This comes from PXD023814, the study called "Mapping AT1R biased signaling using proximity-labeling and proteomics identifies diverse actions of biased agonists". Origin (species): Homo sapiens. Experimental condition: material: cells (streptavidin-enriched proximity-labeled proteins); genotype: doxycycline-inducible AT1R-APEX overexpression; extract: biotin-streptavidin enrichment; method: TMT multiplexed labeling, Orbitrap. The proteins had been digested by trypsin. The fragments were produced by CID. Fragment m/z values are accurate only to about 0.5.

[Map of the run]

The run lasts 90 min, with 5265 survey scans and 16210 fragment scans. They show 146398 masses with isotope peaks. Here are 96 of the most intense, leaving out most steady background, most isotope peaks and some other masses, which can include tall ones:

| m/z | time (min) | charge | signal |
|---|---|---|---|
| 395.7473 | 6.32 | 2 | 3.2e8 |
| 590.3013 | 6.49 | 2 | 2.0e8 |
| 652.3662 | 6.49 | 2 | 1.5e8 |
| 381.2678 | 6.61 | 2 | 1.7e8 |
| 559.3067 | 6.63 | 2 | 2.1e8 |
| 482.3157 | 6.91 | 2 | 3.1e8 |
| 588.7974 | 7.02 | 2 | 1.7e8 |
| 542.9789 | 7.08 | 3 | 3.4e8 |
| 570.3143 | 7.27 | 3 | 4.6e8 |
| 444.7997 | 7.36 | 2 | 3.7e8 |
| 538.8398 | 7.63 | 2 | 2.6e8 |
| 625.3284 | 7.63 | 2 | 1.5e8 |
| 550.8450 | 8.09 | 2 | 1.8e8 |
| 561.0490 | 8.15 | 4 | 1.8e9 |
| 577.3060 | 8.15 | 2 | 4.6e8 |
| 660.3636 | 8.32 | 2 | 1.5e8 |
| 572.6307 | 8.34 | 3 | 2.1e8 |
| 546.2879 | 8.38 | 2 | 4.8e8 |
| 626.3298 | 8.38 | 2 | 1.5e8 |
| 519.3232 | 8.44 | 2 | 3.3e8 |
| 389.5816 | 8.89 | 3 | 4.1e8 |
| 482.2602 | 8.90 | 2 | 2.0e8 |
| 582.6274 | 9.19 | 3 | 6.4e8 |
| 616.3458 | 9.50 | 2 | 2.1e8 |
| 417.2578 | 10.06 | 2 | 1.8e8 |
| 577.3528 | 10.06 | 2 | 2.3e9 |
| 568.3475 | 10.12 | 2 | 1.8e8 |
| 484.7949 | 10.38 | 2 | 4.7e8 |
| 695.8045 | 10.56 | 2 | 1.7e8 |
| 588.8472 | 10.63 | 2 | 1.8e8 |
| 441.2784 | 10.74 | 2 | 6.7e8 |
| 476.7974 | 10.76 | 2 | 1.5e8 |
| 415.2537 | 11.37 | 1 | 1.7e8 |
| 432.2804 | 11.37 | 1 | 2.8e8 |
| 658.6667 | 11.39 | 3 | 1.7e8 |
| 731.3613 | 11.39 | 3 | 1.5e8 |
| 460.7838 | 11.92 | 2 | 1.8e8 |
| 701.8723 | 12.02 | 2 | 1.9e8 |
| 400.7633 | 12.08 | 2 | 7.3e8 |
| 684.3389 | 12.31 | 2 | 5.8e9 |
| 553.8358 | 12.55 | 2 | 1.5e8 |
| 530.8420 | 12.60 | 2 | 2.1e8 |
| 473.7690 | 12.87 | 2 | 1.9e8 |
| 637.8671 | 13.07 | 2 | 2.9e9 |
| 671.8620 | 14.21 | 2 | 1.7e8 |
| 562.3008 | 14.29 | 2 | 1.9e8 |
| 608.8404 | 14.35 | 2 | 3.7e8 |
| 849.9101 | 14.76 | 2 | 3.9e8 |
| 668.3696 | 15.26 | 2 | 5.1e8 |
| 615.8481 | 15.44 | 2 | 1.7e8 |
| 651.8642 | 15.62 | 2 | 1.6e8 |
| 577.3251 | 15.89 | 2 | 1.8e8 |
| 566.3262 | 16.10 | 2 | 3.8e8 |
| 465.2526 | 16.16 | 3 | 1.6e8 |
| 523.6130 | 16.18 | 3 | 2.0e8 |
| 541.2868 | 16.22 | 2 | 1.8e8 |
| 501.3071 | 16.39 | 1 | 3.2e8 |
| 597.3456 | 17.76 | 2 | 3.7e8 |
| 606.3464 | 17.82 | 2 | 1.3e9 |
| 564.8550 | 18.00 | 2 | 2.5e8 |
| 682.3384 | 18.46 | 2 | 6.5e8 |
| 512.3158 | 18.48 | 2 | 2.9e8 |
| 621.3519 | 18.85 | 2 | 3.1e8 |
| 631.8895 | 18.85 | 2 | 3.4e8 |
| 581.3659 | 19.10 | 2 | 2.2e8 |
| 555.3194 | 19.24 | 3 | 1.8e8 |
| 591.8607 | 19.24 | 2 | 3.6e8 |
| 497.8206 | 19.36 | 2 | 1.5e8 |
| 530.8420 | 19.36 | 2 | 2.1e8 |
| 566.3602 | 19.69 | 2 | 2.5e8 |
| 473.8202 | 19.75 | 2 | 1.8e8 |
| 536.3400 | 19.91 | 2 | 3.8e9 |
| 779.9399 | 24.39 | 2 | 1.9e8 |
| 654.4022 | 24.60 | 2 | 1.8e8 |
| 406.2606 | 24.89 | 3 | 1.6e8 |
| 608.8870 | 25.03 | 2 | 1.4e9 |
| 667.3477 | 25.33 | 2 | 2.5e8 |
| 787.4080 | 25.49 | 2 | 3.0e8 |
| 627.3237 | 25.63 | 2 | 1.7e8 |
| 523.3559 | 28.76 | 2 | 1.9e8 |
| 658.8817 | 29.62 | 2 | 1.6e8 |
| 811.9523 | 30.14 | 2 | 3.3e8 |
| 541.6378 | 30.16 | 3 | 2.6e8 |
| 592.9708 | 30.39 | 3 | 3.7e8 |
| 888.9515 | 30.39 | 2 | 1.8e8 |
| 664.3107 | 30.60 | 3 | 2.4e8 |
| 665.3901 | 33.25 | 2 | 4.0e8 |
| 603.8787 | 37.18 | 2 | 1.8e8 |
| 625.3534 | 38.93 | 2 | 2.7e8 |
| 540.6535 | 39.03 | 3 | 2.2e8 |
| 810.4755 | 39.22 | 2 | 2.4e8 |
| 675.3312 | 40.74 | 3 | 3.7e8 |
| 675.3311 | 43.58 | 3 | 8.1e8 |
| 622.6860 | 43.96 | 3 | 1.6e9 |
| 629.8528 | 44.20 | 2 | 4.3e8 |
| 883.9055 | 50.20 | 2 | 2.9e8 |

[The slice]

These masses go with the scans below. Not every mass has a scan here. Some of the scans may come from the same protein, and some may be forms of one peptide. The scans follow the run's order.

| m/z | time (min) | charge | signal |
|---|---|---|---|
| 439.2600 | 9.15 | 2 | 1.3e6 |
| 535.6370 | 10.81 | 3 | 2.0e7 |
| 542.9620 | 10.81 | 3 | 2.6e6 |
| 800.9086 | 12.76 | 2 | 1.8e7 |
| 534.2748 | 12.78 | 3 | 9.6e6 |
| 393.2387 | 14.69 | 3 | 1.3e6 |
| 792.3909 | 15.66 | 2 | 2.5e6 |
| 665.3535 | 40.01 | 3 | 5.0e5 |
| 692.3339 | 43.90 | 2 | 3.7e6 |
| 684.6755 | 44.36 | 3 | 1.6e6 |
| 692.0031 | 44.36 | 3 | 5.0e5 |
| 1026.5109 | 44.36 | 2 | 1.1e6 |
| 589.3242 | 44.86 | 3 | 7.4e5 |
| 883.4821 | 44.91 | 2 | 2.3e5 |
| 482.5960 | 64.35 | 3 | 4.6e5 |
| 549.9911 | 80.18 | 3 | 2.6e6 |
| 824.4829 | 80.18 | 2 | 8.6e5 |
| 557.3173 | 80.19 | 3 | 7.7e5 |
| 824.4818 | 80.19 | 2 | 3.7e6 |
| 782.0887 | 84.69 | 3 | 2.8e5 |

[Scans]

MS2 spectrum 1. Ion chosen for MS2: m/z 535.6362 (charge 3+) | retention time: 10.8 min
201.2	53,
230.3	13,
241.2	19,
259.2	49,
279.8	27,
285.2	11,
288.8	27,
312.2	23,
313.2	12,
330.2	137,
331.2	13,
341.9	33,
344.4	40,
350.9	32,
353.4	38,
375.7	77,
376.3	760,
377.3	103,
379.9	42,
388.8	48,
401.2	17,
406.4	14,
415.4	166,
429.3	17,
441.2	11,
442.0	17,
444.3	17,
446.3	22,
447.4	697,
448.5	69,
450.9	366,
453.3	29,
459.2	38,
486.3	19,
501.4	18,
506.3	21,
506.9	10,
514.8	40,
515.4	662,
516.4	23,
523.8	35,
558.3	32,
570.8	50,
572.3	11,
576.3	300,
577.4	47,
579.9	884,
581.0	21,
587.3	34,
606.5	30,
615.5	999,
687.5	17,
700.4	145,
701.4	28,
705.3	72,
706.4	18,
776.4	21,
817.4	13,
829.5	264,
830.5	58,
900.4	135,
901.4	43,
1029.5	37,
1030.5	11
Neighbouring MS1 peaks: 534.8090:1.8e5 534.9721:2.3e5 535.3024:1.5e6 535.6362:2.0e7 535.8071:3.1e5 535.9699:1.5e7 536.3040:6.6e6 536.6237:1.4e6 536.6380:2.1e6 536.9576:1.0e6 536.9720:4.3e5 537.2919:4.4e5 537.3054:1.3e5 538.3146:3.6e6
Peaks accounted for: 615.5 b9++, 579.9 b8++, 376.3 y1, 447.4 y2, 515.4 b7++, 450.9 b6++, 576.3 y3, 829.5 b5, 415.4 b5++, 700.4 b4, 330.2 a1, 900.4 b6, 377.3 y1 isotope, 705.3 y4, 448.5 y2 isotope, 830.5 b5 isotope, 388.8 y5++, 577.4 y3 isotope, 901.4 b6 isotope, 1029.5 b7, 587.3 b3, 558.3 y3-H2O, 453.3 y6++, 701.4 b4 isotope, 288.8 y3++, 506.3 b7-H2O++, 776.4 y5, 706.4 y4 isotope, 1030.5 b7 isotope
Suggested sequence: (tmt)-QQTLEAEEAK(tmt) [99%]
Source protein: Drebrin (DBN1, Q16643)

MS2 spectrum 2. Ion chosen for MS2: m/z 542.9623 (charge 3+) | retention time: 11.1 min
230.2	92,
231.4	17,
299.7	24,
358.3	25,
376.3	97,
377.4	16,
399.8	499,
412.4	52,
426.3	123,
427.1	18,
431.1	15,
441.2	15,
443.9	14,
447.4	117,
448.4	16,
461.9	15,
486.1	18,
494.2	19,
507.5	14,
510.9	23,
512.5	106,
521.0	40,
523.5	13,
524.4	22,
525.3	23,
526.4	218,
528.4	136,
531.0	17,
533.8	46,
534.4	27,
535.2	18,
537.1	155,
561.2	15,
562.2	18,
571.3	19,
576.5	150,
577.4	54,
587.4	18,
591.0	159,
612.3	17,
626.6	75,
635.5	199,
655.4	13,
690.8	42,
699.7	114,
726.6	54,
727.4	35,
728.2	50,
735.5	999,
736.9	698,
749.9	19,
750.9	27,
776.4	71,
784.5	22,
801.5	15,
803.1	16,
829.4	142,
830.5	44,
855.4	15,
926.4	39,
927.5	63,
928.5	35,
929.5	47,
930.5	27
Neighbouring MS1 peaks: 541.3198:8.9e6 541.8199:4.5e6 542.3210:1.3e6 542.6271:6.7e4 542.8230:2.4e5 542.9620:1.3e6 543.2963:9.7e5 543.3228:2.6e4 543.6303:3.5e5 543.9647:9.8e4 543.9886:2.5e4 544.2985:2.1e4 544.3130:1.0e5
Peaks accounted for: none
Suggested sequence: no reliable match

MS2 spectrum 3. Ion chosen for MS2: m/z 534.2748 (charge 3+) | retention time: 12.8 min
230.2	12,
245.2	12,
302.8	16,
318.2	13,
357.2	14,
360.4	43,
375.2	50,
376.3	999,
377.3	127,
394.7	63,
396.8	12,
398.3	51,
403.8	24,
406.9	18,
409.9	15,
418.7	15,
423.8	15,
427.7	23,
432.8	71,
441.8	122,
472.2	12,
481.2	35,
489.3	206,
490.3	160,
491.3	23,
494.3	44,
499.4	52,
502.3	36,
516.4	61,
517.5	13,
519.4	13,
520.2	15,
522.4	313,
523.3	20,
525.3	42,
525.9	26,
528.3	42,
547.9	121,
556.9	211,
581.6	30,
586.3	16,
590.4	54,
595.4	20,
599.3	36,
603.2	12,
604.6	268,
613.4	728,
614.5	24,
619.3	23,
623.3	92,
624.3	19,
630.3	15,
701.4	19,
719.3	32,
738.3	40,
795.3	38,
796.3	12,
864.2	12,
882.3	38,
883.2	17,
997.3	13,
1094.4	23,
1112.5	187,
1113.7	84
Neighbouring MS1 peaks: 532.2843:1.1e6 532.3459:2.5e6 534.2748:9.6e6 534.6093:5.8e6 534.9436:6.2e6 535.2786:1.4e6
Peaks accounted for: 376.3 y1, 613.4 b9++, 604.6 y3 or b9-H2O++, 556.9 b8++, 489.3 y2, 1112.5 b8, 377.3 y1 isotope, 441.8 b6++, 547.9 b8-H2O++, 623.3 b3, 1113.7 b8 isotope, 394.7 y5-H2O++, 499.4 b7++, 398.3 b5++, 494.3 b2, 360.4 y4++, 738.3 b4, 795.3 b5, 882.3 b6, 719.3 y4, 403.8 y5++, 1094.4 b8-H2O, 624.3 b3 isotope, 883.2 b6 isotope, 796.3 b5 isotope
Suggested sequence: (tmt)-TYEDGSDDLK(tmt) [99%]
Source protein: Drebrin (DBN1, Q16643)

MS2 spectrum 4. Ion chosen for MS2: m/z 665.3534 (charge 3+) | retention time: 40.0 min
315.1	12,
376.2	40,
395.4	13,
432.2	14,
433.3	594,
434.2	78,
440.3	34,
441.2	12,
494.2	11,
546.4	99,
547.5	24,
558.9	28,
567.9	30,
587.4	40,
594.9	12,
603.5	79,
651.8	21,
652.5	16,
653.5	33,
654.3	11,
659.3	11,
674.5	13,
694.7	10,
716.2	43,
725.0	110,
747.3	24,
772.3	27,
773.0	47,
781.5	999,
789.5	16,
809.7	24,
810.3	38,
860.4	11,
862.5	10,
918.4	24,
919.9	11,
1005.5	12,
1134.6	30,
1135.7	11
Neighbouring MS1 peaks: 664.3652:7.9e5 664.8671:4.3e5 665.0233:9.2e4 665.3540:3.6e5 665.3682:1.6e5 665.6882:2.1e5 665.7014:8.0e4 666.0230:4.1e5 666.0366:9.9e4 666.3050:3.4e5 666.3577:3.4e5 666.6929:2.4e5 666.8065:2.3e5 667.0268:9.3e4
Peaks accounted for: 781.5 b12++, 433.3 y2, 725.0 b11++, 546.4 y3, 603.5 b9++, 434.2 y2 isotope, 376.2 y1, 587.4 b3, 440.3 b2, 1134.6 b8, 567.9 b8++, 558.9 b8-H2O++, 547.5 y3 isotope, 747.3 b4, 918.4 b6, 651.8 b10-H2O++, 1005.5 b7, 441.2 b2 isotope, 1135.7 b8 isotope
Suggested sequence: (tmt)-PLFC(cam)GNSEADQLGK(tmt) [99%]
Source protein: Cyclin-dependent kinase 4 (CDK4, P11802)

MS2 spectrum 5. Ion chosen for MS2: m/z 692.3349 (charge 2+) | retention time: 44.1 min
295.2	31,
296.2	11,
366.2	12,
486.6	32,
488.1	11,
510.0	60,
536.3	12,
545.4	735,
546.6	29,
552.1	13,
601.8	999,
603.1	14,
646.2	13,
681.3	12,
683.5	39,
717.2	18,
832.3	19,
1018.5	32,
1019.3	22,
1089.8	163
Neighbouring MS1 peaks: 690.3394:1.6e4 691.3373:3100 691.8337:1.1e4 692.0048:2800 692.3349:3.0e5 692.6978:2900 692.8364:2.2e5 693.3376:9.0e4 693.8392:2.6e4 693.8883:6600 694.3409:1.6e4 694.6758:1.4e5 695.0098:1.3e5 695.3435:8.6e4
Peaks accounted for: 1089.8 b8, 1018.5 b7, 295.2 y2, 832.3 b6, 717.2 b5, 552.1 y4, 646.2 b4, 366.2 y3, 488.1 b2
Suggested sequence: (tmt)-EESAADWALY [90%]
Source protein: Drebrin (DBN1, Q16643)

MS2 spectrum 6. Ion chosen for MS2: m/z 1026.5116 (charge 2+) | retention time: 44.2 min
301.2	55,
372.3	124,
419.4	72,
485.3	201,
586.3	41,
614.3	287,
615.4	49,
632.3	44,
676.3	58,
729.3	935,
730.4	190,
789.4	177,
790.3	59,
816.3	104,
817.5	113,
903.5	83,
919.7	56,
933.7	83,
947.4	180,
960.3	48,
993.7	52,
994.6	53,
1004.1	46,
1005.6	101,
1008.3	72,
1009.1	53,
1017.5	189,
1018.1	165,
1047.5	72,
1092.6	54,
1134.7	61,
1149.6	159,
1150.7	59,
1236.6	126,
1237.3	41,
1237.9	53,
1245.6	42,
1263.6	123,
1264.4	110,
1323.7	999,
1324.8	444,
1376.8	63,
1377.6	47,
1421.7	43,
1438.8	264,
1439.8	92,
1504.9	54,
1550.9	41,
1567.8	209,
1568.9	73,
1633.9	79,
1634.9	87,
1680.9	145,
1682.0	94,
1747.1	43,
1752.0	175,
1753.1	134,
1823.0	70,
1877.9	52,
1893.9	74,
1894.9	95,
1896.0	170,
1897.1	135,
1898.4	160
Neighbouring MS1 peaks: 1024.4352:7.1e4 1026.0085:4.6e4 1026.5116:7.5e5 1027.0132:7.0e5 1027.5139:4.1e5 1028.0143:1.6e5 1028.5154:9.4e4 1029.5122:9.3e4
Peaks accounted for: 1323.7 y12, 729.3 b5, 1324.8 y12 isotope, 614.3 b4, 1438.8 y13, 1567.8 y14, 485.3 b3, 730.4 b5 isotope, 1017.5 precursor-H2O++, 789.4 y6, 1752.0 y16, 1149.6 y10, 1680.9 y15, 1753.1 y16 isotope, 1236.6 y11, 372.3 b2, 1263.6 b11, 1264.4 b11 isotope, 816.3 b6, 1005.6 y8, 1682.0 y15 isotope, 1439.8 y13 isotope, 1634.9 b14 isotope, 903.5 b7, 1633.9 b14, 1568.9 y14 isotope, 419.4 y3, 1047.5 b9, 1376.8 b12, 1134.7 b10, 1150.7 y10 isotope, 790.3 y6 isotope, 676.3 y5, 301.2 b1, 1092.6 y9, 1504.9 b13, 1877.9 b16, 615.4 b4 isotope, 960.3 b8, 1377.6 b12 isotope, 1421.7 y13-NH3, 1245.6 b11-H2O, 1550.9 y14-NH3, 586.3 a4
Suggested sequence: (tmt)-AALEDSSGSSELQEIMR [99%]
Source protein: Epidermal growth factor receptor kinase substrate 8 (EPS8, Q12929)

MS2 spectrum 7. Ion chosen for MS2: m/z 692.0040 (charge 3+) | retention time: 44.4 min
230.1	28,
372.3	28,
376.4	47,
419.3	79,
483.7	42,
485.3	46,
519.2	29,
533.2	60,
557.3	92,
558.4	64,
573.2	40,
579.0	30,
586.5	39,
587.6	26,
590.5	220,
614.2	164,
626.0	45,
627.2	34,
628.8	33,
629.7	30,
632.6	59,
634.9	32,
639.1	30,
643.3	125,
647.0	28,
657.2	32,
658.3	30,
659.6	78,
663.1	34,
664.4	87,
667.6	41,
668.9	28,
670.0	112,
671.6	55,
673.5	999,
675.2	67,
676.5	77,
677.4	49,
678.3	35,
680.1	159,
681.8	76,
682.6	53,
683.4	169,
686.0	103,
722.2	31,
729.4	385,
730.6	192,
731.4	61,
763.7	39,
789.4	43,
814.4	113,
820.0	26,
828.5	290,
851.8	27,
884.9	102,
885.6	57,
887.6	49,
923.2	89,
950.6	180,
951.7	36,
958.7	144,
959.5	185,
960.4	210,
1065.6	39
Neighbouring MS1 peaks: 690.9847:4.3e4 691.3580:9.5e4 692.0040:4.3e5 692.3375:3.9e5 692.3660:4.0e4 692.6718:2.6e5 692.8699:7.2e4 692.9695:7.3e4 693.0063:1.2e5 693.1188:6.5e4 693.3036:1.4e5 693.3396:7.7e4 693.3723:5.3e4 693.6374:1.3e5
Relative to scan 6, the neutral mass is about 21.98 Da heavier. Recurring here: that scan's b2, b3, b4, b5, b8, y3 and y6.
Peaks accounted for: 673.5 y12++, 729.4 b5, 828.5 b14++, 960.4 b8, 950.6 b16++, 614.2 b4, 643.3 b11++, 686.0 precursor-H2O+++, 884.9 b15++, 664.4 y12-H2O++, 419.3 y3, 887.6 y16++, 485.3 b3, 789.4 y6, 372.3 b2
Suggested sequence: (tmt)-AALEDSSGSSELQEIMR plus a sodium ion in place of a proton (+21.982 Da), site not determined [90%]
Source protein: Epidermal growth factor receptor kinase substrate 8 (EPS8, Q12929)

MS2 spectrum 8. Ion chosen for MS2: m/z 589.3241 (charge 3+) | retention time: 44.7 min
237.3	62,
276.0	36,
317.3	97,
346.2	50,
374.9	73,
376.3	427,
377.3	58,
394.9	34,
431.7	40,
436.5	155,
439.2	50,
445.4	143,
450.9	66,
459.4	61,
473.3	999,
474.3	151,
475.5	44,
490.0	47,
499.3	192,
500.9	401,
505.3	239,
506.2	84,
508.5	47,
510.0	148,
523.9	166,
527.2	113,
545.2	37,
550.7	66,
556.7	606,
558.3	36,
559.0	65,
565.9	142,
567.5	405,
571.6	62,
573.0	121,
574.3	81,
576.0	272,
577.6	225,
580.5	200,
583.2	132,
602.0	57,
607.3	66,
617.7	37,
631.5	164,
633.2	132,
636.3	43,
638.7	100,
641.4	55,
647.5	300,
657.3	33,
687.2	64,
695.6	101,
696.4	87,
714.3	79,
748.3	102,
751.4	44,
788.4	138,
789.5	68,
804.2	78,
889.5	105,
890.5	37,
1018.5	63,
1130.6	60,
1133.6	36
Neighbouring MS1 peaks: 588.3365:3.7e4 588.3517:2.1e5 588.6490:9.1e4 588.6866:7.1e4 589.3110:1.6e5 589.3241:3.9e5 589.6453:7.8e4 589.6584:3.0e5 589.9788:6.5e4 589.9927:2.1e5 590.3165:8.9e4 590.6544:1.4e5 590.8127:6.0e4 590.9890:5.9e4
Peaks accounted for: 473.3 y2, 376.3 y1, 567.5 b8++, 500.9 b7-H2O++, 647.5 b9++, 499.3 a3, 436.5 b6-H2O++, 474.3 y2 isotope, 510.0 b7++, 445.4 b6++, 788.4 b5, 583.2 precursor-H2O+++, 633.2 y3, 527.2 b3, 889.5 b6, 748.3 y4, 695.6 b10++, 638.7 b9-H2O++ or b9-NH3++, 317.3 y3++, 789.5 b5 isotope, 1018.5 b7, 377.3 y1 isotope, 641.4 b4, 439.2 y5++, 890.5 b6 isotope, 558.3 b8-H2O++, 1133.6 b8, 394.9 b5++
Suggested sequence: (tmt)-ALINFTEDC(cam)PK(tmt) [99%]
Source protein: Importin-5 (IPO5, O00410)

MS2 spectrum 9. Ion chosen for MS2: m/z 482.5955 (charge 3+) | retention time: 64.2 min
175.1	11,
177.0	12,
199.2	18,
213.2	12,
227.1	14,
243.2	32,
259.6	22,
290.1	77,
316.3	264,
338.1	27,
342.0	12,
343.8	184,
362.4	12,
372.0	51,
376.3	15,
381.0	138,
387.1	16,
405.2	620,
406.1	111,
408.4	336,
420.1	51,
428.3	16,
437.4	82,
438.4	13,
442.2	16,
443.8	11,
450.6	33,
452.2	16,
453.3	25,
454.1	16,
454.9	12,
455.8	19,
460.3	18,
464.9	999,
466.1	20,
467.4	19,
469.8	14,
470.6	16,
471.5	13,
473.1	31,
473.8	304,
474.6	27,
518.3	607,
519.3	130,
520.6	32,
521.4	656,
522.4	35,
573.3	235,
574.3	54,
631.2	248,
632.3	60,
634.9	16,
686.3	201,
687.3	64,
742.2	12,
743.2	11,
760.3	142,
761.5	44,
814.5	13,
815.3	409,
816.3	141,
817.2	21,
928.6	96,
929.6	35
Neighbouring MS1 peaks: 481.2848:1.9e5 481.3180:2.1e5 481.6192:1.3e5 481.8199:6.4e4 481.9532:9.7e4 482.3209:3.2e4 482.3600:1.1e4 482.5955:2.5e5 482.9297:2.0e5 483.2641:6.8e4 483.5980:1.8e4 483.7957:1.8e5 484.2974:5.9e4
Peaks accounted for: 464.9 b6++, 521.4 b7++, 405.2 y3, 518.3 y4, 815.3 b5, 408.4 b5++, 316.3 y5++, 631.2 y5, 573.3 b3, 686.3 b4, 343.8 b4++, 760.3 y6, 816.3 b5 isotope, 381.0 y6++, 519.3 y4 isotope, 406.1 y3 isotope, 928.6 b6, 437.4 y7++, 290.1 y2, 687.3 b4 isotope, 632.3 y5 isotope, 574.3 b3 isotope, 761.5 y6 isotope, 929.6 b6 isotope, 259.6 y4++
Suggested sequence: (tmt)-DDILEILDDR [99%]
Source protein: Epidermal growth factor receptor kinase substrate 8 (EPS8, Q12929)

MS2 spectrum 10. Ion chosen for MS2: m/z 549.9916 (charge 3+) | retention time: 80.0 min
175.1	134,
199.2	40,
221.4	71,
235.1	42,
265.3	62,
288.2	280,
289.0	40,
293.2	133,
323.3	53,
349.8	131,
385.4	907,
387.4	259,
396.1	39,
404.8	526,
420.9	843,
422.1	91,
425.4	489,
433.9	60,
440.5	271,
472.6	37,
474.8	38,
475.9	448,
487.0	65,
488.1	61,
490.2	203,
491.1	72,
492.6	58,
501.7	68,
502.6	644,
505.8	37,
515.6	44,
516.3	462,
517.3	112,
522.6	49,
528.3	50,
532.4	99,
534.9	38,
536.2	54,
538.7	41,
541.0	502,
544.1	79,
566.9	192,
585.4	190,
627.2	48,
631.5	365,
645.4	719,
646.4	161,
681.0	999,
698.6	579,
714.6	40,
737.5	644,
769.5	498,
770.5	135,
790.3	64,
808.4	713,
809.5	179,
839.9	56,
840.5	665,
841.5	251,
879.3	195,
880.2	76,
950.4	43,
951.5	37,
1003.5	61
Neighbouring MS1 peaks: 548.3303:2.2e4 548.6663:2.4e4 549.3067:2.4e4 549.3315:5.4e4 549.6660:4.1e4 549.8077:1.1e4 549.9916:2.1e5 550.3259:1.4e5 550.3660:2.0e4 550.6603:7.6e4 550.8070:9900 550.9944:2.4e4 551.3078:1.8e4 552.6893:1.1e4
Peaks accounted for: 681.0 b10++, 420.9 b6++, 645.4 y5, 808.4 y6, 840.5 b6, 502.6 b7++, 737.5 b11++, 698.6 b4, 404.8 y6++, 769.5 b5, 516.3 y4, 475.9 y8++, 631.5 b9++, 288.2 y2, 440.5 y7++, 387.4 y3, 841.5 b6 isotope, 879.3 y7, 566.9 b8++, 585.4 b3, 809.5 y6 isotope, 646.4 y5 isotope, 770.5 b5 isotope, 175.1 y1, 293.2 b3++, 349.8 b4++, 517.3 y4 isotope, 532.4 y9++, 880.2 y7 isotope, 1003.5 b7, 323.3 y5++, 950.4 y8
Suggested sequence: (tmt)-LELLAAYEEVIR [99%]
Source protein: Drebrin (DBN1, Q16643)

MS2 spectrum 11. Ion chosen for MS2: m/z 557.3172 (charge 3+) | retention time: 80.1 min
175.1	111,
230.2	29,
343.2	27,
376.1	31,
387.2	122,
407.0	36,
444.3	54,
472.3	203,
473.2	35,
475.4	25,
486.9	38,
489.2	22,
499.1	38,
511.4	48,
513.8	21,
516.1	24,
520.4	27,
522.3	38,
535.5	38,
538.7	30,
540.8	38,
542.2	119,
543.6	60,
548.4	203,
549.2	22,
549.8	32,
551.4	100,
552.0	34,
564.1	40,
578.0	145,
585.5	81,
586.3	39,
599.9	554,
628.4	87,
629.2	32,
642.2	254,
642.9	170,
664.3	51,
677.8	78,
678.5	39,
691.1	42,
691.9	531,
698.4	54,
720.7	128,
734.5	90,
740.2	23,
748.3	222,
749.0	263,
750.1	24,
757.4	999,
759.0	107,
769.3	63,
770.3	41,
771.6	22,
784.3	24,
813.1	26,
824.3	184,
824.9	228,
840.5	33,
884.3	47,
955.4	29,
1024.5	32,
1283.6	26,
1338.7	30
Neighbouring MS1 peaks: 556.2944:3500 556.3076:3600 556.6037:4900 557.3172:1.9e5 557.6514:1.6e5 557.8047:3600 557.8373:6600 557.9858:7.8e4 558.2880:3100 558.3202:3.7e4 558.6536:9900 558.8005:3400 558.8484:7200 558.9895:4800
Relative to scan 10, this peptide measures about 21.98 Da heavier. Shared peaks include that scan's b3, b4, b5, b6, y1 and y3. Moved by the same mass, divided by the ion's charge: that scan's b8++ to 578.0, b9++ to 642.2, b10++ to 691.9, b11++ to 748.3, y8++ to 486.9.
Peaks accounted for: 599.9 y10++, 691.9 b10++, 642.2 b9++, 748.3 b11++, 472.3 b2, 578.0 b8++, 387.2 y3, 175.1 y1, 551.4 precursor-H2O+++, 585.5 b3, 769.3 b5, 444.3 a2, 698.4 b4, 664.3 y11++, 770.3 b5 isotope, 586.3 b3 isotope, 486.9 y8++, 473.2 b2 isotope, 840.5 b6, 343.2 b1, 1283.6 b9
Suggested sequence: (tmt)-LELLAAYEEVIR, carrying a sodium ion in place of a proton (+21.982 Da) at an undetermined site [90%]
Source protein: Drebrin (DBN1, Q16643)

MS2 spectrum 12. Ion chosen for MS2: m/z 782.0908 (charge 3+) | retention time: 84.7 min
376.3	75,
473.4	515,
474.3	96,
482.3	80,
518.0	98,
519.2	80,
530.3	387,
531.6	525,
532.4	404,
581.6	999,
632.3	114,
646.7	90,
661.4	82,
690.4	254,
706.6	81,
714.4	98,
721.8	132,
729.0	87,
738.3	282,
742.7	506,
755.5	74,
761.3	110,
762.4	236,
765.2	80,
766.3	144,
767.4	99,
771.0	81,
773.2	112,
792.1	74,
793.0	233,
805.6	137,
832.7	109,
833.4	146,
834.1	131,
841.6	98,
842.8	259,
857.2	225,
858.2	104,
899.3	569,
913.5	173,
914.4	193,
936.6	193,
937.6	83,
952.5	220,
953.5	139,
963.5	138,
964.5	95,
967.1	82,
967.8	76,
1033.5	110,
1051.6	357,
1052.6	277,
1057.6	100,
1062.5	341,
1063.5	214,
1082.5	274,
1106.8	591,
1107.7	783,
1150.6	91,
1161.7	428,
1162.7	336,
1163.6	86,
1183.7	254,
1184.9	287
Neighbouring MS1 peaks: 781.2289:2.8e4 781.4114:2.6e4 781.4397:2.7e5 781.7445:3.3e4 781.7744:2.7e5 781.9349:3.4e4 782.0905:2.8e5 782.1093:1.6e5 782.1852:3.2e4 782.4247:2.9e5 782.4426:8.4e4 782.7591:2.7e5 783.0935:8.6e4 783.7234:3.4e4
Peaks accounted for: 581.6 b9++, 1106.8 b19++, 742.7 b12++, 1161.7 b9, 1062.5 b8, 1162.7 b9 isotope, 1183.7 y11, 857.2 b14++, 1063.5 b8 isotope, 913.5 b15++, 963.5 b7, 805.6 b5, 632.3 y6, 761.3 y7, 964.5 b7 isotope, 482.3 b7++
Suggested sequence: (tmt)-GEELFTGVVPILVELDGDVN [90%]
Source protein: Green fluorescent protein (GFP, P42212, Aequorea victoria)

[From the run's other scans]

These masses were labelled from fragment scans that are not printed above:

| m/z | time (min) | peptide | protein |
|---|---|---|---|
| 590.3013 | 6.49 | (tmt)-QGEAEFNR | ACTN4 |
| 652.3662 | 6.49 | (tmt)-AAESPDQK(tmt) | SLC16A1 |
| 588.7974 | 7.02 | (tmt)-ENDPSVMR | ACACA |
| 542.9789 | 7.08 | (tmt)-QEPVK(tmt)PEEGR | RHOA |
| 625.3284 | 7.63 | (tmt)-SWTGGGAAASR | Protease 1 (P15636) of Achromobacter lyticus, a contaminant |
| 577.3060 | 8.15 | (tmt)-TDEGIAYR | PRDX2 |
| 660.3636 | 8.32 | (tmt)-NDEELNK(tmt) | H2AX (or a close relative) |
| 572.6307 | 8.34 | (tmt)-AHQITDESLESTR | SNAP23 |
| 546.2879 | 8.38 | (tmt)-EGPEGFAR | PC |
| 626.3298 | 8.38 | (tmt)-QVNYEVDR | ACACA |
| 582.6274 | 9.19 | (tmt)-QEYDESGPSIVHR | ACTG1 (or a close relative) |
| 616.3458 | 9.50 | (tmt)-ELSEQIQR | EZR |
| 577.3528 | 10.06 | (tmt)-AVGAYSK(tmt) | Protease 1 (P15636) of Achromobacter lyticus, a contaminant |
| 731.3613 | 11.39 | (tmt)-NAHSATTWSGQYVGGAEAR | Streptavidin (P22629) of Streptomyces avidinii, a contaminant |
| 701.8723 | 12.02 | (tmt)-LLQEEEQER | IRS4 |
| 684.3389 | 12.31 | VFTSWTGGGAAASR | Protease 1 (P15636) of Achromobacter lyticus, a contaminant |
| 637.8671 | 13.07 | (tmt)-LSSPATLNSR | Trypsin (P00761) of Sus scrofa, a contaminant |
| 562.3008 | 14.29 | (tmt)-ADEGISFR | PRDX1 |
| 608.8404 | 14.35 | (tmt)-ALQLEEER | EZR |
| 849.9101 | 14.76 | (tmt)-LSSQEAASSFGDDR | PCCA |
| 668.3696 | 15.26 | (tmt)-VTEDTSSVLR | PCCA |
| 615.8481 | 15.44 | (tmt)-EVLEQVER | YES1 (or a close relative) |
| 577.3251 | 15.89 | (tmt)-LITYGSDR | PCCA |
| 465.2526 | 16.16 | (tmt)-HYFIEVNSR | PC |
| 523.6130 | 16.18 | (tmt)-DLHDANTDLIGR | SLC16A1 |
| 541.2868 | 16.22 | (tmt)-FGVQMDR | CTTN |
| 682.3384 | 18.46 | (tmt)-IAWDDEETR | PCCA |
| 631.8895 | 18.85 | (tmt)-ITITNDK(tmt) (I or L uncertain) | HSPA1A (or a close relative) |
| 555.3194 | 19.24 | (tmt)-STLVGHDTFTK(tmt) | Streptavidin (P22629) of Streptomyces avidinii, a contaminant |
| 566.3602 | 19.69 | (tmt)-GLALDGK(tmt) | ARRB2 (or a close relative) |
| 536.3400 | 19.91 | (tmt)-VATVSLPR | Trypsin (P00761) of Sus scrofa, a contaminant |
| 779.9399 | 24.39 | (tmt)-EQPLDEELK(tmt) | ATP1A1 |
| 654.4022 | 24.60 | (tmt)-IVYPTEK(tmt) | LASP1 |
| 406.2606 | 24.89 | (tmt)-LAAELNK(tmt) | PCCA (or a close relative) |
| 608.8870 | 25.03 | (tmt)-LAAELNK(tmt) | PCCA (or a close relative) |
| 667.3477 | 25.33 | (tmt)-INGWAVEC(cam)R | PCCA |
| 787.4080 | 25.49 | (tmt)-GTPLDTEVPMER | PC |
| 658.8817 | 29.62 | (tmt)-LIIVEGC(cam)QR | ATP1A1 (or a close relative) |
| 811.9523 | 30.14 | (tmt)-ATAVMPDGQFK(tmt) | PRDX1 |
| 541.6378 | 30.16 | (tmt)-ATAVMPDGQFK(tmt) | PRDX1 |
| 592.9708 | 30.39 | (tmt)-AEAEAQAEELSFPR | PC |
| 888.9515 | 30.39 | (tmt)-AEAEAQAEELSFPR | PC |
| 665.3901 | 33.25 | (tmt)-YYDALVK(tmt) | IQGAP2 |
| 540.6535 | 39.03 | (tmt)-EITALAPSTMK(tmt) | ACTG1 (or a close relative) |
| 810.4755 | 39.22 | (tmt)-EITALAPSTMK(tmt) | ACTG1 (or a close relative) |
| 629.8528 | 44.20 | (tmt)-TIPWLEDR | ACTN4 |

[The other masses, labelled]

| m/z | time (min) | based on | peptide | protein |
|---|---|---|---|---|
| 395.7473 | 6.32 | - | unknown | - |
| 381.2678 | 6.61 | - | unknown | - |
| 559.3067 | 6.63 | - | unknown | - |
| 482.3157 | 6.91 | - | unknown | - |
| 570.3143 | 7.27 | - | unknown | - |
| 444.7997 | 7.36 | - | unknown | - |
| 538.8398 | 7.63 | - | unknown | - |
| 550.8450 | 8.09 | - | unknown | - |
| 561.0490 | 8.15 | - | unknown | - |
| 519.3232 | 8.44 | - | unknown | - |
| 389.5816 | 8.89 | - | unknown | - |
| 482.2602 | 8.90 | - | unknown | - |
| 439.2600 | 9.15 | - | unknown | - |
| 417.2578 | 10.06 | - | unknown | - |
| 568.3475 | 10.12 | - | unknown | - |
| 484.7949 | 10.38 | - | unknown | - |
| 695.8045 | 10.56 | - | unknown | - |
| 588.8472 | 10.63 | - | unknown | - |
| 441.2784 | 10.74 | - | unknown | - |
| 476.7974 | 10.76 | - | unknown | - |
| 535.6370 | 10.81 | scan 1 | (tmt)-QQTLEAEEAK(tmt) | DBN1 |
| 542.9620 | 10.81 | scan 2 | unknown | - |
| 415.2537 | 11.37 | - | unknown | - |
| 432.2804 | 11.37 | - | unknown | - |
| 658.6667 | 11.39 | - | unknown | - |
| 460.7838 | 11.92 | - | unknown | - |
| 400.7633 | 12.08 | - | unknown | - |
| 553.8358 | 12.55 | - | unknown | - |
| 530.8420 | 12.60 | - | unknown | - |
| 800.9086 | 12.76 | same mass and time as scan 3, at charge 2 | (tmt)-TYEDGSDDLK(tmt) | DBN1 |
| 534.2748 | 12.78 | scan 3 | (tmt)-TYEDGSDDLK(tmt) | DBN1 |
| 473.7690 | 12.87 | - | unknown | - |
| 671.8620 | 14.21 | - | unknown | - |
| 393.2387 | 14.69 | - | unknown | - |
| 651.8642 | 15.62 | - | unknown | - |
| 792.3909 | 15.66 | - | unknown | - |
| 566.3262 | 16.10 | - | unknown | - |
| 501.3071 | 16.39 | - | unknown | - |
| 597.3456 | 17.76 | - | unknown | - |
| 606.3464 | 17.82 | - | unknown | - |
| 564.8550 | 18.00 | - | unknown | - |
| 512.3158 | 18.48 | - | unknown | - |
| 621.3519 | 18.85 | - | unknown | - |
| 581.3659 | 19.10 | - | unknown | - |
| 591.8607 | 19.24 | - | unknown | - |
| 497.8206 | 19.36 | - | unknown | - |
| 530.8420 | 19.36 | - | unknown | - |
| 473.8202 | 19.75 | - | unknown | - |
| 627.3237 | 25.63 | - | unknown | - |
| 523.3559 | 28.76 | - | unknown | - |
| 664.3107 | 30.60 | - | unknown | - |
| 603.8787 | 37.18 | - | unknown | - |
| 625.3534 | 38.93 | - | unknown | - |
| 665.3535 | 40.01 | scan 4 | (tmt)-PLFC(cam)GNSEADQLGK(tmt) | CDK4 |
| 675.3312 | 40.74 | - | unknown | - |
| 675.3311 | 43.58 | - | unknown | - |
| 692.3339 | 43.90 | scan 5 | (tmt)-EESAADWALY | DBN1 |
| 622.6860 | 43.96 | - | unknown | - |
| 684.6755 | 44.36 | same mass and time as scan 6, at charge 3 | (tmt)-AALEDSSGSSELQEIMR | EPS8 |
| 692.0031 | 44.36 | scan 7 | (tmt)-AALEDSSGSSELQEIMR and a sodium ion in place of a proton (+21.982 Da), position not fixed by the fragments | EPS8 |
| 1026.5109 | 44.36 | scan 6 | (tmt)-AALEDSSGSSELQEIMR | EPS8 |
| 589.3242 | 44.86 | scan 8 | (tmt)-ALINFTEDC(cam)PK(tmt) | IPO5 |
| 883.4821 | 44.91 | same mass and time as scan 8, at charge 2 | (tmt)-ALINFTEDC(cam)PK(tmt) | IPO5 |
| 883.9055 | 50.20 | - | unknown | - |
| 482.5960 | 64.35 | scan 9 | (tmt)-DDILEILDDR | EPS8 |
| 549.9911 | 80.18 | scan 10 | (tmt)-LELLAAYEEVIR | DBN1 |
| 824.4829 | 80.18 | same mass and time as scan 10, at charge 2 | (tmt)-LELLAAYEEVIR | DBN1 |
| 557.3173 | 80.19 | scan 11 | (tmt)-LELLAAYEEVIR plus a sodium ion in place of a proton (+21.982 Da), site not determined | DBN1 |
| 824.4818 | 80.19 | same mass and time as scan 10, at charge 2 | (tmt)-LELLAAYEEVIR | DBN1 |
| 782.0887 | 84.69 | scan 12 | (tmt)-GEELFTGVVPILVELDGDVN | GFP |

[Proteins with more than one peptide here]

- Scans 1, 3, 5, 10 and 11: 4 peptides of Drebrin (DBN1, Q16643). These scans cover residues 11-42 and 239-248 of its 649 residues.
- Scans 6, 7 and 9: 2 peptides of Epidermal growth factor receptor kinase substrate 8 (EPS8, Q12929). These scans cover residues 555-564 and 782-798 of its 822 residues.